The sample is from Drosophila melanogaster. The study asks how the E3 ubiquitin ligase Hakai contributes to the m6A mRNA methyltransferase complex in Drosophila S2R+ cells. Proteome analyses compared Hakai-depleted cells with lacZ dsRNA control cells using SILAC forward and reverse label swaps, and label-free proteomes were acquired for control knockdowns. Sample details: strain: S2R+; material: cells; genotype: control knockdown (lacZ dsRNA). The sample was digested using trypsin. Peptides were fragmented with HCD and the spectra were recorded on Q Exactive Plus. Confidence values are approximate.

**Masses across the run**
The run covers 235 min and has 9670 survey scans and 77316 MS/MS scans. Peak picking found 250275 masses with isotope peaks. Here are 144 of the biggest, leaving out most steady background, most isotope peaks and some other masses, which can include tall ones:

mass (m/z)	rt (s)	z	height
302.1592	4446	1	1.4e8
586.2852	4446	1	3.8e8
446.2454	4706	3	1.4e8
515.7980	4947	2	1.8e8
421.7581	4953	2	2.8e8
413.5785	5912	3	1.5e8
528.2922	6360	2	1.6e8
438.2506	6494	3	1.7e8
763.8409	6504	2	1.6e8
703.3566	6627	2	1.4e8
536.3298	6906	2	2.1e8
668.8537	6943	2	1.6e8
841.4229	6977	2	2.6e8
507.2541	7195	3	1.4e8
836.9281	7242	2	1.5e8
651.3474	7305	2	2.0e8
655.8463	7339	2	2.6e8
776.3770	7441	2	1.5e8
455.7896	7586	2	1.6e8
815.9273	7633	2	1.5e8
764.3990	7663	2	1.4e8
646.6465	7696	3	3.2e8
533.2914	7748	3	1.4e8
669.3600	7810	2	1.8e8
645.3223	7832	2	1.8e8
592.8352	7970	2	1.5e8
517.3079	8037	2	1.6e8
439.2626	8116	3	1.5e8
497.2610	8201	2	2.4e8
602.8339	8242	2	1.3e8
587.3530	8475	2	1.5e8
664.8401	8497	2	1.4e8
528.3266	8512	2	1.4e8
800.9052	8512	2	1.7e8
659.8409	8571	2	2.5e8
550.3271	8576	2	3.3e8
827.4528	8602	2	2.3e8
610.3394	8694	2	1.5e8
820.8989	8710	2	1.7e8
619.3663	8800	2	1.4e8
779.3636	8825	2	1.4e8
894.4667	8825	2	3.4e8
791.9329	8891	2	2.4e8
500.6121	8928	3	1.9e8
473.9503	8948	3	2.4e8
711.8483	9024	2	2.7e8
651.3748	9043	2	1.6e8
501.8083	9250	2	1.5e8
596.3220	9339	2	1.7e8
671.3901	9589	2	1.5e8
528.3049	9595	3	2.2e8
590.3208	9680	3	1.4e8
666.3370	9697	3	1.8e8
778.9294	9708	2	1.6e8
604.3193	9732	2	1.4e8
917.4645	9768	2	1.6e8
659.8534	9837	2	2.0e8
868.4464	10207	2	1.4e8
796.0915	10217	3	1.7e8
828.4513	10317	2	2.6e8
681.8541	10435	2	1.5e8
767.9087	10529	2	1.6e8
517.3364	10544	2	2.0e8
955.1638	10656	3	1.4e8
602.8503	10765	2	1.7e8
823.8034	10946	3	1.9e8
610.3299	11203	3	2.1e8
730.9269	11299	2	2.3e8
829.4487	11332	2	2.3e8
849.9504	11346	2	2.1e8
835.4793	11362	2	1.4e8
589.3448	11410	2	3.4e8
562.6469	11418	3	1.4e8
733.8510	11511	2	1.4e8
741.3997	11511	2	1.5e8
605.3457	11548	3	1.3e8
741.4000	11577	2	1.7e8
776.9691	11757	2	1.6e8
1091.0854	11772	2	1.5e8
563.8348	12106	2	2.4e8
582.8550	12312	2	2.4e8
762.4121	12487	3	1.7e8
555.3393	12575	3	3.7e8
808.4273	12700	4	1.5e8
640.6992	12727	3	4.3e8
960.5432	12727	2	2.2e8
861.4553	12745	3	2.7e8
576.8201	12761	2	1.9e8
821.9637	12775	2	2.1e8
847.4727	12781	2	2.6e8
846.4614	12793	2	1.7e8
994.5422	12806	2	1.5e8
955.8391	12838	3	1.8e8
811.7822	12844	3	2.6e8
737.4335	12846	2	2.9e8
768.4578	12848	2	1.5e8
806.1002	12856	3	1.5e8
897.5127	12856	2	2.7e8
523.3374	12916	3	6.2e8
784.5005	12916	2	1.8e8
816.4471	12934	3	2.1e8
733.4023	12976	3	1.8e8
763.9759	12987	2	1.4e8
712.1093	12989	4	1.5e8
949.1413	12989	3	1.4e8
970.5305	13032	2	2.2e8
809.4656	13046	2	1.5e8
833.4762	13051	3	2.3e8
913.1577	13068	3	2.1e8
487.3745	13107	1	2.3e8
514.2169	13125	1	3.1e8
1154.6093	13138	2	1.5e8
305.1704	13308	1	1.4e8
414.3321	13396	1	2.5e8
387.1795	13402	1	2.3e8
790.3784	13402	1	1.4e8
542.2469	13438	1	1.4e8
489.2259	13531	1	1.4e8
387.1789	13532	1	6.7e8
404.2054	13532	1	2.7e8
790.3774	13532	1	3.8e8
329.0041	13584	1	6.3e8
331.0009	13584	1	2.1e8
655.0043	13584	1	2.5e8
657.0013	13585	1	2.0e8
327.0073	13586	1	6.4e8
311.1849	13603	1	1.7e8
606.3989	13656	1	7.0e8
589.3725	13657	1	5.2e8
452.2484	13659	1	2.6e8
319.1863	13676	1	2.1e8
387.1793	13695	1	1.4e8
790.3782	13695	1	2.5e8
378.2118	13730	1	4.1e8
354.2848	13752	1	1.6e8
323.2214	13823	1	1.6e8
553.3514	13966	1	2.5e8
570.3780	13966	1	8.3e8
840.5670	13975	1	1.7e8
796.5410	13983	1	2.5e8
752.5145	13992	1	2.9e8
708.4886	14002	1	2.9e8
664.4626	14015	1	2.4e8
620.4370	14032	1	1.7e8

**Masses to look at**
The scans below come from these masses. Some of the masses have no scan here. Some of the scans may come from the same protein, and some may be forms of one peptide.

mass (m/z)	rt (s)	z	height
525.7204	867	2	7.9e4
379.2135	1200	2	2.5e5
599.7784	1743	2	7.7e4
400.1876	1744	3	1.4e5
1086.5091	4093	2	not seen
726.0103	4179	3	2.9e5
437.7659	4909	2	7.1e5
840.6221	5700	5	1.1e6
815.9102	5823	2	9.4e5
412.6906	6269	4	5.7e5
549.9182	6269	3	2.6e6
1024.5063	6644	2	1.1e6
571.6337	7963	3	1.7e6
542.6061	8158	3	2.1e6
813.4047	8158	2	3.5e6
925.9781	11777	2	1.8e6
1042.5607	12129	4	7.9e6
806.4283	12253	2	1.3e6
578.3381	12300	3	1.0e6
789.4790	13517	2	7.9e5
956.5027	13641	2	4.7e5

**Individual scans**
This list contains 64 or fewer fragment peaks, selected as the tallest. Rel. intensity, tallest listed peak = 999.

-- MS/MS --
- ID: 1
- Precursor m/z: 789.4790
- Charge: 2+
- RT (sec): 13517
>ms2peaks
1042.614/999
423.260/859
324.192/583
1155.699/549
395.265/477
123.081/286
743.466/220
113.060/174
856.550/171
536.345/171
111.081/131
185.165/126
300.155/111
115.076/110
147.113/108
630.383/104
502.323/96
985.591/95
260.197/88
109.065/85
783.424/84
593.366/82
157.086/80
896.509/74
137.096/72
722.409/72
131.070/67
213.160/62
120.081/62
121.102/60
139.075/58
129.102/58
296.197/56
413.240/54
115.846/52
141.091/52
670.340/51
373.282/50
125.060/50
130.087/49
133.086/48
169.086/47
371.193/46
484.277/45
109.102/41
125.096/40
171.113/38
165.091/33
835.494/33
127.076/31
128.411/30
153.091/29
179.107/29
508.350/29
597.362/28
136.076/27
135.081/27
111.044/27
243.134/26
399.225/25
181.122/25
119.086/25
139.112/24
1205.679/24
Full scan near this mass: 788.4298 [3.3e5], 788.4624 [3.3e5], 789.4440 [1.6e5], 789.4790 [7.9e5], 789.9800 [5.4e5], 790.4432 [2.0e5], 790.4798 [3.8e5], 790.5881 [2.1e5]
Match: (pyro)-QVLVIGEIIQELLK
Probability: 99%
Alternatives: n/a
Explained peaks:
- y1-H2O, 129.102
- y1-NH3, 130.087
- y1, 147.113
- int IG, 171.113
- int VL-CO, 185.165
- int VL, 213.160
- int EI, 243.134
- y2, 260.197
- a3, 296.197
- int IGE, 300.155
- b3, 324.192
- int IQE, 371.193
- y3, 373.282
- a4, 395.265
- int VIGE, 399.225
- int IGEI, 413.240
- b4, 423.260
- int EIIQ, 484.277
- y4, 502.323
- a5, 508.350
- b5, 536.345
- b6, 593.366
- y5, 630.383
- b7, 722.409
- y6, 743.466
- b8, 835.494
- y7, 856.550
- y8, 985.591
- y9, 1042.614
- y10, 1155.699
- b11, 1205.679

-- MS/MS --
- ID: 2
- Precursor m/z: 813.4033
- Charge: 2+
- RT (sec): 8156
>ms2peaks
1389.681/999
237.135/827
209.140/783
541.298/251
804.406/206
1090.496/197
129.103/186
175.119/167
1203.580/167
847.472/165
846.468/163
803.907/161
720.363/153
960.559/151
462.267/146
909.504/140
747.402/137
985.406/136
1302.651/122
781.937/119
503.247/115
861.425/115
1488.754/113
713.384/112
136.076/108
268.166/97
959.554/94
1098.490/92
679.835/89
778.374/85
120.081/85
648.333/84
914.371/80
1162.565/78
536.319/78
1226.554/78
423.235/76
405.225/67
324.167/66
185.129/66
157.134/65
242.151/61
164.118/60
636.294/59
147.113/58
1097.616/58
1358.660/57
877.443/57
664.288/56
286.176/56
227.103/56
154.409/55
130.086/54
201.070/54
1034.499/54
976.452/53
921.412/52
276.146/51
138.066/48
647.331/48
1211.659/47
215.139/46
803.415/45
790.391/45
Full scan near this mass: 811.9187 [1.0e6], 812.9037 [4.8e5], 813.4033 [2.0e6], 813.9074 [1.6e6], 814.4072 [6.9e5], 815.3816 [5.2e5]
Match: HVSVINDAYYFAAR
Probability: 99%
Alternatives: n/a
Explained peaks:
- imm F, 120.081
- imm Y, 136.076
- y1, 175.119
- a2, 209.140
- b2, 237.135
- int VSV-H2O, 268.166
- int VSV, 286.176
- b3, 324.167
- b4-H2O, 405.225
- b4, 423.235
- b5, 536.319
- y6, 790.391
- precursor-H2O++, 804.406
- y7, 861.425
- y8, 976.452
- y9, 1090.496
- b10, 1162.565
- y10, 1203.580
- y11, 1302.651
- y12, 1389.681
- y13, 1488.754

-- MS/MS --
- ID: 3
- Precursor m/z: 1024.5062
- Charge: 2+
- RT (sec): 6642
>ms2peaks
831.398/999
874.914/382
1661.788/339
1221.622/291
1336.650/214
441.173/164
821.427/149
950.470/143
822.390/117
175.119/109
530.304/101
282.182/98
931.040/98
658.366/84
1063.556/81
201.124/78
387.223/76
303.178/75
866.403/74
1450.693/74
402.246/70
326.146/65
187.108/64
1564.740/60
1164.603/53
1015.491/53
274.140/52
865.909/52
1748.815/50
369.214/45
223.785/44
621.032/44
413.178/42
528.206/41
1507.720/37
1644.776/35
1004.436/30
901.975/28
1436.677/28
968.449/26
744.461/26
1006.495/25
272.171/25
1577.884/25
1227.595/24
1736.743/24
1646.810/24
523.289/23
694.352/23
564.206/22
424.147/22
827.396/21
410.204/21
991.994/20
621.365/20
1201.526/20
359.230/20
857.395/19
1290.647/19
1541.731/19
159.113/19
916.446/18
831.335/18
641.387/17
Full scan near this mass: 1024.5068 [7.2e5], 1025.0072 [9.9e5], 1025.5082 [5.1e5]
Match: ISVSPGGNN(deam)GTLEYQQVQR
Probability: 99%
Alternatives: n/a
Explained peaks:
- int SV-CO, 159.113
- y1, 175.119
- int SV, 187.108
- b2, 201.124
- int SVS, 274.140
- b3-H2O, 282.182
- y2, 303.178
- int PGGN, 326.146
- a4, 359.230
- b4-H2O, 369.214
- b4, 387.223
- y3, 402.246
- int PGGNN(deam), 441.173
- b6-H2O, 523.289
- y4, 530.304
- y5, 658.366
- b8-H2O, 694.352
- y6, 821.427
- y15-H2O++, 822.390
- b9, 827.396
- y15++, 831.398
- y16-H2O++, 865.909
- b10-H2O, 866.403
- y16++, 874.914
- y7, 950.470
- y8, 1063.556
- y9, 1164.603
- y10, 1221.622
- b13, 1227.595
- y11, 1336.650
- y12, 1450.693
- y13, 1507.720
- y14, 1564.740
- y15-NH3, 1644.776
- y15, 1661.788
- y16, 1748.815

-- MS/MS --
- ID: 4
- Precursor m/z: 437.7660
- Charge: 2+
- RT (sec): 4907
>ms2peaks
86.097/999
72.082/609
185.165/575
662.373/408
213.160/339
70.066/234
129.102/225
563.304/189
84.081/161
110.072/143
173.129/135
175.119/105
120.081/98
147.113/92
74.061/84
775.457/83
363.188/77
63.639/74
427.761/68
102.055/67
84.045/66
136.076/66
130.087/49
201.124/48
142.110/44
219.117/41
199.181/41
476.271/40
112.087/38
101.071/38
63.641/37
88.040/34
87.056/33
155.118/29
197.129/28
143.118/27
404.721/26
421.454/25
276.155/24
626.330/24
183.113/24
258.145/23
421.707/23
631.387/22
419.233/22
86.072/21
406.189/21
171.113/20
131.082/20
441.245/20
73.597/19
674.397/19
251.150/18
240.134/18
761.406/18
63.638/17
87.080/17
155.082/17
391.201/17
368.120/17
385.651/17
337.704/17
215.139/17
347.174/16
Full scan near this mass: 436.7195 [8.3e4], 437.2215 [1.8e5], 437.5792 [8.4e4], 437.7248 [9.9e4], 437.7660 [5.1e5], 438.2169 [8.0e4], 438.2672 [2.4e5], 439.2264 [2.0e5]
Match: VLVSISEK
Probability: 99%
Alternatives: n/a
Explained peaks:
- imm V, 72.082
- imm E-H2O, 84.045
- imm K-NH3, 84.081
- imm L/I, 86.097
- imm E, 102.055
- y1-H2O, 129.102
- y1-NH3, 130.087
- y1, 147.113
- int SI-CO, 173.129
- int SI-H2O, 183.113
- a2, 185.165
- int SI, 201.124
- b2, 213.160
- y2-H2O, 258.145
- y2, 276.155
- y3, 363.188
- y4, 476.271
- y5, 563.304
- y6, 662.373
- y7, 775.457

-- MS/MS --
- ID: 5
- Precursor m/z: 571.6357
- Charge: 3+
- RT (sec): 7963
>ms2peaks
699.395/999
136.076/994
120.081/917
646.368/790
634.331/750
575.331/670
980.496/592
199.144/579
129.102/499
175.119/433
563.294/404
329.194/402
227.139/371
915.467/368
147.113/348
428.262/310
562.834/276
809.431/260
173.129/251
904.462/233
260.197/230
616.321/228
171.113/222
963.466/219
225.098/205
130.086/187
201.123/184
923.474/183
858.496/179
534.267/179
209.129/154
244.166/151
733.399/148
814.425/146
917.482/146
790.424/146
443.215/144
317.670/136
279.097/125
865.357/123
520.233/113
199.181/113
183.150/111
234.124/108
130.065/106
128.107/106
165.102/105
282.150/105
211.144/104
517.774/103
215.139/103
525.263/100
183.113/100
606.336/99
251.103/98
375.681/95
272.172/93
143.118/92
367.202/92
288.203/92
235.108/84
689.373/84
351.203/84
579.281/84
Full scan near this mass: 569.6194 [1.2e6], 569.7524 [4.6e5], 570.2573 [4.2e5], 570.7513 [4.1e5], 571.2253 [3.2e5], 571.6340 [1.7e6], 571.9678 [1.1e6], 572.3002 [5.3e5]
Match: HSPLAGAVGNYAFVGPR
Probability: 99%
Alternatives: n/a
Explained peaks:
- imm F, 120.081
- imm Y, 136.076
- int AV-CO, 143.118
- y3++, 165.102
- int AV, 171.113
- y1, 175.119
- int PL-CO, 183.150
- int PL, 211.144
- b2, 225.098
- int YA, 235.108
- y2, 272.172
- b6++, 282.150
- b7++, 317.670
- y3, 329.194
- b8++, 367.202
- y4, 428.262
- b11-H2O++, 525.263
- b11++, 534.267
- b6, 563.294
- y5, 575.331
- a7, 606.336
- b7-H2O, 616.321
- b7, 634.331
- y6, 646.368
- b8, 733.399
- b9, 790.424
- y7, 809.431
- b10, 904.462
- y8, 923.474
- y9-NH3, 963.466
- y9, 980.496

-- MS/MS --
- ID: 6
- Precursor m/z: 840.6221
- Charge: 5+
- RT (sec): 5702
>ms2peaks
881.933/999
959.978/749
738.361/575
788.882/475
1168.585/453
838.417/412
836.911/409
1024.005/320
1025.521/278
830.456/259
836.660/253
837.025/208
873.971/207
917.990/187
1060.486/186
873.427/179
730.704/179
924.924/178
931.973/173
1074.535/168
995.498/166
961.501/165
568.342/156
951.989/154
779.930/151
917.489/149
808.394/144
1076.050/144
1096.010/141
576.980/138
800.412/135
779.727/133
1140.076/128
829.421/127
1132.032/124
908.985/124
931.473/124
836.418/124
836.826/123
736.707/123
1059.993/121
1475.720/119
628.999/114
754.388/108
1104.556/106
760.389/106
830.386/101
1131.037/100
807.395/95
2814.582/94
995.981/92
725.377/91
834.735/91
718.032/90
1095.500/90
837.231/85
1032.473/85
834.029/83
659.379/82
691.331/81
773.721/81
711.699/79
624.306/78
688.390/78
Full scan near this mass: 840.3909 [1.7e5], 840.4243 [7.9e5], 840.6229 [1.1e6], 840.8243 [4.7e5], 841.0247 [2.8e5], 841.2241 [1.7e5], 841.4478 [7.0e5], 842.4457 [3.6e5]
Match: unassigned

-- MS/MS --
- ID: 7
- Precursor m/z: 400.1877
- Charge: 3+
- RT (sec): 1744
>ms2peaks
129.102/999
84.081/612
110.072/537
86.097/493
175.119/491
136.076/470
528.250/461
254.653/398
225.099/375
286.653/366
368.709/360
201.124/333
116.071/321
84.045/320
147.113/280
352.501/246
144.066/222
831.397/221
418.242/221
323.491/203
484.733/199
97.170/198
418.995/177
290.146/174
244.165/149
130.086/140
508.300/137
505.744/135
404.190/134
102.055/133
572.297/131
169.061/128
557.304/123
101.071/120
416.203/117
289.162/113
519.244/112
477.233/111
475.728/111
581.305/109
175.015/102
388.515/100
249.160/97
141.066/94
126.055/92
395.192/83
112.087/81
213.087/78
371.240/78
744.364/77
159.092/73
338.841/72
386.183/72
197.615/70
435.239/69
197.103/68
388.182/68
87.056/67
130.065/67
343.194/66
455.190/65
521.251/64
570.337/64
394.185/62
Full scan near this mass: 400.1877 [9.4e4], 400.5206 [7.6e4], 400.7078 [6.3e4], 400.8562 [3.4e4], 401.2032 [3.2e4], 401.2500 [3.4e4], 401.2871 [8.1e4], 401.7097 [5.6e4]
Match: (ac)-TSHSYYKDR
Probability: 99%
Alternatives: n/a
Explained peaks:
- imm K-NH3, 84.081
- imm H, 110.072
- imm R-NH3, 112.087
- a1, 116.071
- imm Y, 136.076
- b1, 144.066
- y1, 175.119
- b2-H2O, 213.087
- y2, 290.146
- y7+++, 323.491
- y8+++, 352.501
- precursor-H2O+++, 394.185
- y6++, 416.203
- y3, 418.242
- b4, 455.190
- y7-H2O++, 475.728
- y7++, 484.733
- y8-H2O++, 519.244
- y8++, 528.250
- y4, 581.305
- y5, 744.364
- y6, 831.397

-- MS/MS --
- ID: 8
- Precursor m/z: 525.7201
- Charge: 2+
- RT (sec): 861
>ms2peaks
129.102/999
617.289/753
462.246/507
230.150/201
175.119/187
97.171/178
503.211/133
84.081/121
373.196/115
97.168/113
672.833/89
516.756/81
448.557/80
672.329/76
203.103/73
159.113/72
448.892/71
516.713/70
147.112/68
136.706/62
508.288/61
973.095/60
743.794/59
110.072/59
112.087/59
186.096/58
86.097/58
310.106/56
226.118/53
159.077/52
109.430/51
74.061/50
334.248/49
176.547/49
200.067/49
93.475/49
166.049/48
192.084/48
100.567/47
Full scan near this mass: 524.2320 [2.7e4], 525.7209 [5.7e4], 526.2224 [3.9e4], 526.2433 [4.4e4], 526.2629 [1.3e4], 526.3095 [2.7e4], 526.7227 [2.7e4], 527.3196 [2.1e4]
Match: unknown

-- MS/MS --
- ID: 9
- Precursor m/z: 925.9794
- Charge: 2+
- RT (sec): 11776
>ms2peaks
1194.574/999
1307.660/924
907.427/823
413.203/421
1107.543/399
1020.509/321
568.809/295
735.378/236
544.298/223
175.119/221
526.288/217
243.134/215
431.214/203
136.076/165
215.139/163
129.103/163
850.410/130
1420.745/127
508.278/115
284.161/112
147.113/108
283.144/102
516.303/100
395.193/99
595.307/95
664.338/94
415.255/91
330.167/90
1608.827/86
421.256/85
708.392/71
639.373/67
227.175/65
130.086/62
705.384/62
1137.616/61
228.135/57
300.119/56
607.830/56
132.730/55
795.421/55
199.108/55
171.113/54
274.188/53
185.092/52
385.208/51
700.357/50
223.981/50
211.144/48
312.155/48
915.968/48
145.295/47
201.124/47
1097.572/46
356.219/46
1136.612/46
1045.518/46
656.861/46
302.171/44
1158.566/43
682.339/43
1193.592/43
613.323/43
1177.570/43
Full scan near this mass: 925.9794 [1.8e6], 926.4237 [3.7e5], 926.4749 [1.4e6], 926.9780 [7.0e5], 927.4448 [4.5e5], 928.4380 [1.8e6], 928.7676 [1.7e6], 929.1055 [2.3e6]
Match: IESTILSSLGDANEFVR
Probability: 99%
Alternatives: n/a
Explained peaks:
- int LG, 171.113
- y1, 175.119
- int LS, 201.124
- a2, 215.139
- int IL, 227.175
- b2, 243.134
- y2, 274.188
- a3, 302.171
- b3-H2O, 312.155
- b3, 330.167
- b4-H2O, 413.203
- int STIL, 415.255
- y3, 421.256
- b4, 431.214
- a5, 516.303
- b5-H2O, 526.288
- b5, 544.298
- b6-H2O, 639.373
- y5, 664.338
- y6, 735.378
- y7, 850.410
- y8, 907.427
- y9, 1020.509
- y10, 1107.543
- y11, 1194.574
- y12, 1307.660
- y13, 1420.745
- y15, 1608.827

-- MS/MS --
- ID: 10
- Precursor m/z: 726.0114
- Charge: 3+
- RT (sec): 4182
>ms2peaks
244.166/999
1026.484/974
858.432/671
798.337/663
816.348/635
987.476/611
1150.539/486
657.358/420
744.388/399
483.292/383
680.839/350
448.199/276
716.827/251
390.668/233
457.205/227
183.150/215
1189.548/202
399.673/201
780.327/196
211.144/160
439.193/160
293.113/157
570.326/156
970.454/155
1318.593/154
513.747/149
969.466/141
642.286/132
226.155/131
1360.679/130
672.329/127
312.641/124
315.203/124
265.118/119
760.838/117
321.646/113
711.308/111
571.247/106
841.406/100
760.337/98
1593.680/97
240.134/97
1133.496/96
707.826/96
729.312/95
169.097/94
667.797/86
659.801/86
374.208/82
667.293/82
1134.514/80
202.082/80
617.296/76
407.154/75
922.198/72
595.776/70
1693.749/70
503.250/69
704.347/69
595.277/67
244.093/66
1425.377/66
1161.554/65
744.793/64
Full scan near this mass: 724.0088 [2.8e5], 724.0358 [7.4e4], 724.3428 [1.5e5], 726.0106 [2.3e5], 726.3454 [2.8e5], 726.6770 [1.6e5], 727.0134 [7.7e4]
Match: HSTTGSASSPLYENSSSPAAPK
Probability: 99%
Alternatives: n/a
Explained peaks:
- int PA, 169.097
- int PL-CO, 183.150
- int NS, 202.082
- int PL, 211.144
- y2-H2O, 226.155
- int PAA, 240.134
- int EN, 244.093
- y2, 244.166
- int YE-CO, 265.118
- int YE, 293.113
- b7-H2O++, 312.641
- y3, 315.203
- b7++, 321.646
- int PLY, 374.208
- b9-H2O++, 399.673
- int YEN, 407.154
- b10-H2O++, 448.199
- b10++, 457.205
- y5, 483.292
- int PLYE, 503.250
- b11++, 513.747
- y6, 570.326
- b6, 571.247
- b12++, 595.277
- b12++ isotope, 595.776
- int PLYEN, 617.296
- b7, 642.286
- y7, 657.358
- b13++, 659.801
- y13-NH3++, 672.329
- y13++, 680.839
- b8-H2O, 711.308
- b14++, 716.827
- b8, 729.312
- y8, 744.388
- b15++, 760.337
- b15++ isotope, 760.838
- b9-H2O, 798.337
- b9, 816.348
- y9-NH3, 841.406
- y9, 858.432
- y10-H2O, 969.466
- y10-NH3, 970.454
- y10, 987.476
- b11, 1026.484
- y11, 1150.539
- a12, 1161.554
- b12, 1189.548
- b13, 1318.593
- y13, 1360.679

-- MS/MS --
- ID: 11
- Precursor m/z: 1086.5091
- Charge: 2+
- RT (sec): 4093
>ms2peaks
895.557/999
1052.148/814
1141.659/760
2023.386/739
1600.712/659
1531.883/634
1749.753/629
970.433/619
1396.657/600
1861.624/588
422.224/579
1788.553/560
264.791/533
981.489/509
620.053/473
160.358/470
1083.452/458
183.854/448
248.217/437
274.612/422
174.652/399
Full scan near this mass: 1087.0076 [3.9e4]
Match: TIANATGM(ox)AETNSSGGASISSTK
Probability: 60%
Alternatives: n/a
Explained peaks:
- y4, 422.224
- y21-H2O++, 970.433
- y11, 981.489
- y15, 1396.657
- y17, 1600.712

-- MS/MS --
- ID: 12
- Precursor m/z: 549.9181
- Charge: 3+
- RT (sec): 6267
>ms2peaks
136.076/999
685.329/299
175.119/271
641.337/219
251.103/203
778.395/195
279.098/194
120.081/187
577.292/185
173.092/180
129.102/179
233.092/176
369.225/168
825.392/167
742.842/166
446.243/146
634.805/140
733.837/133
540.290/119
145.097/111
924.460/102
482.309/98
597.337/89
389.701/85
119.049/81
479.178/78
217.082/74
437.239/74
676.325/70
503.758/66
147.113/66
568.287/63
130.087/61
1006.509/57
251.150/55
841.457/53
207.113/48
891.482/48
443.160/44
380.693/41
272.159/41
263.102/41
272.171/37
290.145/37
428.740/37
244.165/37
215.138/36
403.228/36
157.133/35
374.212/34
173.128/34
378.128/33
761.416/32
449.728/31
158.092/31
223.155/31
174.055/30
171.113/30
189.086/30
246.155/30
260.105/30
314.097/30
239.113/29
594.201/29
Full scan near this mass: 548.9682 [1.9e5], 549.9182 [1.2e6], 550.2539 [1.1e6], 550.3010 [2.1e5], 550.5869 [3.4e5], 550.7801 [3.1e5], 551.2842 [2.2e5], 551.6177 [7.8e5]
Match: YDTDFDIHTHLDR
Probability: 99%
Alternatives: n/a
Explained peaks:
- imm F, 120.081
- imm Y, 136.076
- y1-NH3, 158.092
- y1, 175.119
- int DT-CO, 189.086
- int DT, 217.082
- int IH-CO, 223.155
- int HT, 239.113
- a2, 251.103
- int IH, 251.150
- int DF, 263.102
- b2, 279.098
- y2, 290.145
- int DFD, 378.128
- y6-H2O++, 380.693
- y6++, 389.701
- y3, 403.228
- y7-H2O++, 437.239
- y7++, 446.243
- int DTDF, 479.178
- y8++, 503.758
- y4, 540.290
- y9-H2O++, 568.287
- y9++, 577.292
- y10++, 634.805
- y5, 641.337
- y11-H2O++, 676.325
- y11++, 685.329
- y12-H2O++, 733.837
- y12++, 742.842
- y6, 778.395
- y7, 891.482
- y8, 1006.509

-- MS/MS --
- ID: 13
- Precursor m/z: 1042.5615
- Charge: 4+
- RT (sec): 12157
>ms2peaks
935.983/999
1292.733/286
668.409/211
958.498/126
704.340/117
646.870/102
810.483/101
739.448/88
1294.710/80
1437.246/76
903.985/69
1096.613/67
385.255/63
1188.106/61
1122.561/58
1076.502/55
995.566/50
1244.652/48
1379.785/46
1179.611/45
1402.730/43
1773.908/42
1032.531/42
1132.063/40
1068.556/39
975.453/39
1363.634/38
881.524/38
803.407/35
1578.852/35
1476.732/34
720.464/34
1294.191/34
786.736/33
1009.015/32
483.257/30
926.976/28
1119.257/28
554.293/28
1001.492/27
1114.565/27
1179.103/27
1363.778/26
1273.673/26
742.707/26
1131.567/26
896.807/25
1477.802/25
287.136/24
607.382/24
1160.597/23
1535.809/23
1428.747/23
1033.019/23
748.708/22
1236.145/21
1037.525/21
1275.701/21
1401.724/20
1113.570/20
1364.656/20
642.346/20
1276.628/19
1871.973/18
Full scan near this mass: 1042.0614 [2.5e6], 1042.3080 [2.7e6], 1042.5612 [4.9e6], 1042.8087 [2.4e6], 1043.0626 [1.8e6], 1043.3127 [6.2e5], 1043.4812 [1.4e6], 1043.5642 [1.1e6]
Match: no confident match
A peptide near this m/z would explain some peaks: VLPPSLLSSLTGDVPSM(ox)TPR, 2+, precursor 1042.06. Ions: b6 607.382, y6 704.340, b7 720.464, y7 803.407, y9 975.453, y10 1076.502, y12 1276.628, b14 1379.785, y14 1476.732, y17 1773.908

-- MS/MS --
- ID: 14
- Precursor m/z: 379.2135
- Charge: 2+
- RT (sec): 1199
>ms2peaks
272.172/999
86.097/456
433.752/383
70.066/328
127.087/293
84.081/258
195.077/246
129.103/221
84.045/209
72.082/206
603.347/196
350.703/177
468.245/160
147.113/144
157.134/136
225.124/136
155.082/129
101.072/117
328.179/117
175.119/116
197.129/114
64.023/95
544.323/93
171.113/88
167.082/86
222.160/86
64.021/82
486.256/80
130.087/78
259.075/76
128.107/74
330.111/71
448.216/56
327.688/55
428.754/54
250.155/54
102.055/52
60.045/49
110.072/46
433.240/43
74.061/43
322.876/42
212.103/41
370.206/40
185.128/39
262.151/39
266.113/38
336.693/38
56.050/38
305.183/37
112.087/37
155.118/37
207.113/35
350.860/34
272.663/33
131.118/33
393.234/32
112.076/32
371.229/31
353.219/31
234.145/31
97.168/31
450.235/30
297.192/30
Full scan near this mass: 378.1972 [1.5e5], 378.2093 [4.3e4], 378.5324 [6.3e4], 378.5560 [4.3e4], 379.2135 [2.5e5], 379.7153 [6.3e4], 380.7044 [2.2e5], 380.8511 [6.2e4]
Match: GPGIQASK
Probability: 95%
Alternatives: n/a
Explained peaks:
- imm S, 60.045
- imm P, 70.066
- imm Q-NH3, 84.045
- imm K-NH3, 84.081
- imm L/I, 86.097
- imm Q, 101.072
- a2, 127.087
- y1-H2O, 129.103
- y1-NH3, 130.087
- y1, 147.113
- b2, 155.082
- b3, 212.103
- y2, 234.145
- y3, 305.183
- y7++, 350.703
- precursor-H2O++, 370.206
- y4, 433.240
- y6, 603.347

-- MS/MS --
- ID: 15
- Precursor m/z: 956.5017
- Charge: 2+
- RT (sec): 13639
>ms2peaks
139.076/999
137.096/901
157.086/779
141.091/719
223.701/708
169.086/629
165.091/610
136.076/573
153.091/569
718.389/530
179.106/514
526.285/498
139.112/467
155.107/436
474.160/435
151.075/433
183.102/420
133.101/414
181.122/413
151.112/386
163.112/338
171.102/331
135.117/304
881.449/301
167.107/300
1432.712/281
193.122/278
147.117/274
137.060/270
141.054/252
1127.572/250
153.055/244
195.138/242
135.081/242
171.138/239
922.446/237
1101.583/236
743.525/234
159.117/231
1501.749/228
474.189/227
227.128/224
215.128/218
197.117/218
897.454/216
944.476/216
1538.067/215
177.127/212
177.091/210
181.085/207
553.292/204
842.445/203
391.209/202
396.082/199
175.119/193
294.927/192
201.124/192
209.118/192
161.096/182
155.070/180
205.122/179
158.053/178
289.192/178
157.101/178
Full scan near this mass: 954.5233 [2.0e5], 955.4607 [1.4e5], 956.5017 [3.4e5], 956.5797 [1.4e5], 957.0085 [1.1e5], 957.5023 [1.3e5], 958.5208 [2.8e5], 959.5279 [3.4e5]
Match: no peptide assigned

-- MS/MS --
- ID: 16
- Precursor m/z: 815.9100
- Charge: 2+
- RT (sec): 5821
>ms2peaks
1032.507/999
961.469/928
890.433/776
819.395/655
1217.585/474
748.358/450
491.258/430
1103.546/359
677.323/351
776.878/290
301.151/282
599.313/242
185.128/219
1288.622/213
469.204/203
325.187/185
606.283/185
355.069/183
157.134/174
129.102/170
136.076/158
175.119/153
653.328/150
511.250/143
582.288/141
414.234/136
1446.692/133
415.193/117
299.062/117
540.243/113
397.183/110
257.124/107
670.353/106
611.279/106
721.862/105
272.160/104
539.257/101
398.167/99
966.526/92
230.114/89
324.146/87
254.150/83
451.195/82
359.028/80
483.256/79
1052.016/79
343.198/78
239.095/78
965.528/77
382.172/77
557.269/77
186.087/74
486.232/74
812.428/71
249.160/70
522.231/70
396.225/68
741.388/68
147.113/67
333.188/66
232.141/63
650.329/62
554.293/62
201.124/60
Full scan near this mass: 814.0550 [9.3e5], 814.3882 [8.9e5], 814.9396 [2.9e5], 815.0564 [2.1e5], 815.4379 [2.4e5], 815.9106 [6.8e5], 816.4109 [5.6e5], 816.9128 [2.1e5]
Match: AISAANAAAAAAADGTTGR
Probability: 99%
Alternatives: n/a
Explained peaks:
- a2, 157.134
- y1, 175.119
- b2, 185.128
- int AN, 186.087
- int IS, 201.124
- int SAA, 230.114
- y2, 232.141
- b3-H2O, 254.150
- int AAN, 257.124
- b3, 272.160
- b4-H2O, 325.187
- y3, 333.188
- b4, 343.198
- b5-H2O, 396.225
- b5, 414.234
- y5, 491.258
- b6-NH3, 511.250
- b7-NH3, 582.288
- b7, 599.313
- y6, 606.283
- b8-NH3, 653.328
- b8, 670.353
- y7, 677.323
- b9, 741.388
- y8, 748.358
- b10, 812.428
- y9, 819.395
- y10, 890.433
- y11, 961.469
- y12, 1032.507
- y13, 1103.546
- y14, 1217.585
- y15, 1288.622
- y17, 1446.692

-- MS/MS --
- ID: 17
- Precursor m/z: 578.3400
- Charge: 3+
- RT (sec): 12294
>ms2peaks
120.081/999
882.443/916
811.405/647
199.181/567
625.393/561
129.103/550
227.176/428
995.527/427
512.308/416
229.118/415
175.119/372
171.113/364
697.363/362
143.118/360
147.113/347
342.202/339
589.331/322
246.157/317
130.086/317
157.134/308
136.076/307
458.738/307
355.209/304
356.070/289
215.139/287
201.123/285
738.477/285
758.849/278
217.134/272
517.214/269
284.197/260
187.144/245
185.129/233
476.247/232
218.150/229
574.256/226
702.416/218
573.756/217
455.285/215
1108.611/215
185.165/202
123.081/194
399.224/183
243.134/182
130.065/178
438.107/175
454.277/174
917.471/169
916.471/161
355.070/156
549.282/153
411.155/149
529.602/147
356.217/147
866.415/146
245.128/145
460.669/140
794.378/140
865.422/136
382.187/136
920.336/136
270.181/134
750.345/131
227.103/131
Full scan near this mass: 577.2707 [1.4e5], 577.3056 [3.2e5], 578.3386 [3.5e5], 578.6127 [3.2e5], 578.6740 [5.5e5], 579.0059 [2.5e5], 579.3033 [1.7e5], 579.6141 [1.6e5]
Match: IGIVEILLANGADVHAK
Probability: 90%
Alternatives: n/a
Explained peaks:
- y1-H2O, 129.103
- y1-NH3, 130.086
- a2, 143.118
- y1, 147.113
- b2, 171.113
- y2-NH3, 201.123
- y2, 218.150
- int GIV, 270.181
- b3, 284.197
- int IVE, 342.202
- y3, 355.209
- int EIL, 356.217
- int GIVE, 399.224
- y4, 454.277
- int IVEI, 455.285
- b5, 512.308
- b6, 625.393
- y7, 697.363
- b7, 738.477
- y8-NH3, 794.378
- y8, 811.405
- y9-NH3, 865.422
- y9, 882.443
- y10, 995.527
- y11, 1108.611

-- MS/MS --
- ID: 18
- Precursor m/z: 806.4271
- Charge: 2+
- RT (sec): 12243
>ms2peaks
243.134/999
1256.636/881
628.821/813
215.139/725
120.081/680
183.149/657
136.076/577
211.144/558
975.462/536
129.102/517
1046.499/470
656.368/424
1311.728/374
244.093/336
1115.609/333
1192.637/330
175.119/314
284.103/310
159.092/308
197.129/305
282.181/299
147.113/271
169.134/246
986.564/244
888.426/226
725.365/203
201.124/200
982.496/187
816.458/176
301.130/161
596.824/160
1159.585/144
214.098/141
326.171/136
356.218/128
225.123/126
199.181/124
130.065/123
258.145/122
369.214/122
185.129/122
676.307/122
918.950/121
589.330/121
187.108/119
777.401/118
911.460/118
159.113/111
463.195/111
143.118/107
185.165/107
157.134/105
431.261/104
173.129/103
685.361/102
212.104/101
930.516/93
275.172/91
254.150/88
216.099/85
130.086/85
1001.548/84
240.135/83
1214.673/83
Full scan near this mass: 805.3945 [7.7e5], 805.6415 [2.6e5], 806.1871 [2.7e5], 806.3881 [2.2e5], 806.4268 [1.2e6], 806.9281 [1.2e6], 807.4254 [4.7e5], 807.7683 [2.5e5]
Match: EILPLASYFM(ox)GVQK
Probability: 99%
Alternatives: n/a
Explained peaks:
- imm F, 120.081
- y1-H2O, 129.102
- y1-NH3, 130.086
- imm Y, 136.076
- y1, 147.113
- int LA-CO, 157.134
- int LP-CO, 183.149
- int LA, 185.129
- int LP, 211.144
- a2, 215.139
- b2-H2O, 225.123
- b2, 243.134
- y2-NH3, 258.145
- y2, 275.172
- int PLA, 282.181
- b3, 356.218
- int PLAS, 369.214
- y4, 431.261
- y11-CH4SO++, 596.824
- y11++, 628.821
- y12++, 685.361
- y6, 725.365
- y7, 888.426
- y8-CH4SO, 911.460
- y8, 975.462
- y9-CH4SO, 982.496
- y9, 1046.499
- y10, 1159.585
- y11-CH4SO, 1192.637
- y11, 1256.636

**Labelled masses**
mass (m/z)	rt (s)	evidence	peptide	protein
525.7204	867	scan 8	unknown	-
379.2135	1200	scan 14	GPGIQASK	Sulf1
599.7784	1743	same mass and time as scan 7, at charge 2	(ac)-TSHSYYKDR	shot
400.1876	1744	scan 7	(ac)-TSHSYYKDR	shot
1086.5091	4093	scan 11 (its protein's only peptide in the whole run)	TIANATGM(ox)AETNSSGGASISSTK (uncertain)	SD20656p (Q0IGP7), if the peptide is right (rests on one peptide)
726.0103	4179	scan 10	HSTTGSASSPLYENSSSPAAPK	shot
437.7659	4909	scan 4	VLVSISEK	Gamma-tubulin complex component (Q5BIB1)
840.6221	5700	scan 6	unknown	-
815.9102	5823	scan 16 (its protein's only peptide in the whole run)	AISAANAAAAAAADGTTGR	srp (rests on one peptide)
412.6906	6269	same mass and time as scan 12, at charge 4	YDTDFDIHTHLDR	Gamma-tubulin complex component (Q5BIB1)
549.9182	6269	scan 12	YDTDFDIHTHLDR	Gamma-tubulin complex component (Q5BIB1)
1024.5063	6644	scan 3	ISVSPGGNN(deam)GTLEYQQVQR	shot
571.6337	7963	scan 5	HSPLAGAVGNYAFVGPR	Sulf1
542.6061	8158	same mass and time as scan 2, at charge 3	HVSVINDAYYFAAR	Gamma-tubulin complex component (Q5BIB1)
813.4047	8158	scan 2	HVSVINDAYYFAAR	Gamma-tubulin complex component (Q5BIB1)
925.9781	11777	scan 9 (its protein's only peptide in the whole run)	IESTILSSLGDANEFVR	CG33172 (rests on one peptide)
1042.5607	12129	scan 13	unknown	-
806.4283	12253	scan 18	EILPLASYFM(ox)GVQK	Gamma-tubulin complex component (Q5BIB1)
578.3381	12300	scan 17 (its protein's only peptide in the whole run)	IGIVEILLANGADVHAK	Tnks (rests on one peptide)
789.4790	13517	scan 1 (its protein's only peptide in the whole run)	(pyro)-QVLVIGEIIQELLK	Elp3 (rests on one peptide)
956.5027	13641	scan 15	unknown	-

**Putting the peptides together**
- Scans 2, 4, 12 and 18: 4 peptides of Gamma-tubulin complex component (Q5BIB1). These scans cover residues 47-54, 306-318, 326-339 and 547-560 of its 833 residues.
- Scans 3, 7 and 10: 3 peptides of Short stop, isoform A (shot, A1Z9J1). These scans cover residues 2-10, 55-73 and 99-120 of its 5501 residues.
- Scans 5 and 14: 2 peptides of Extracellular sulfatase SULF-1 homolog (Sulf1, Q9VEX0). These scans cover residues 357-364 and 1043-1059 of its 1114 residues.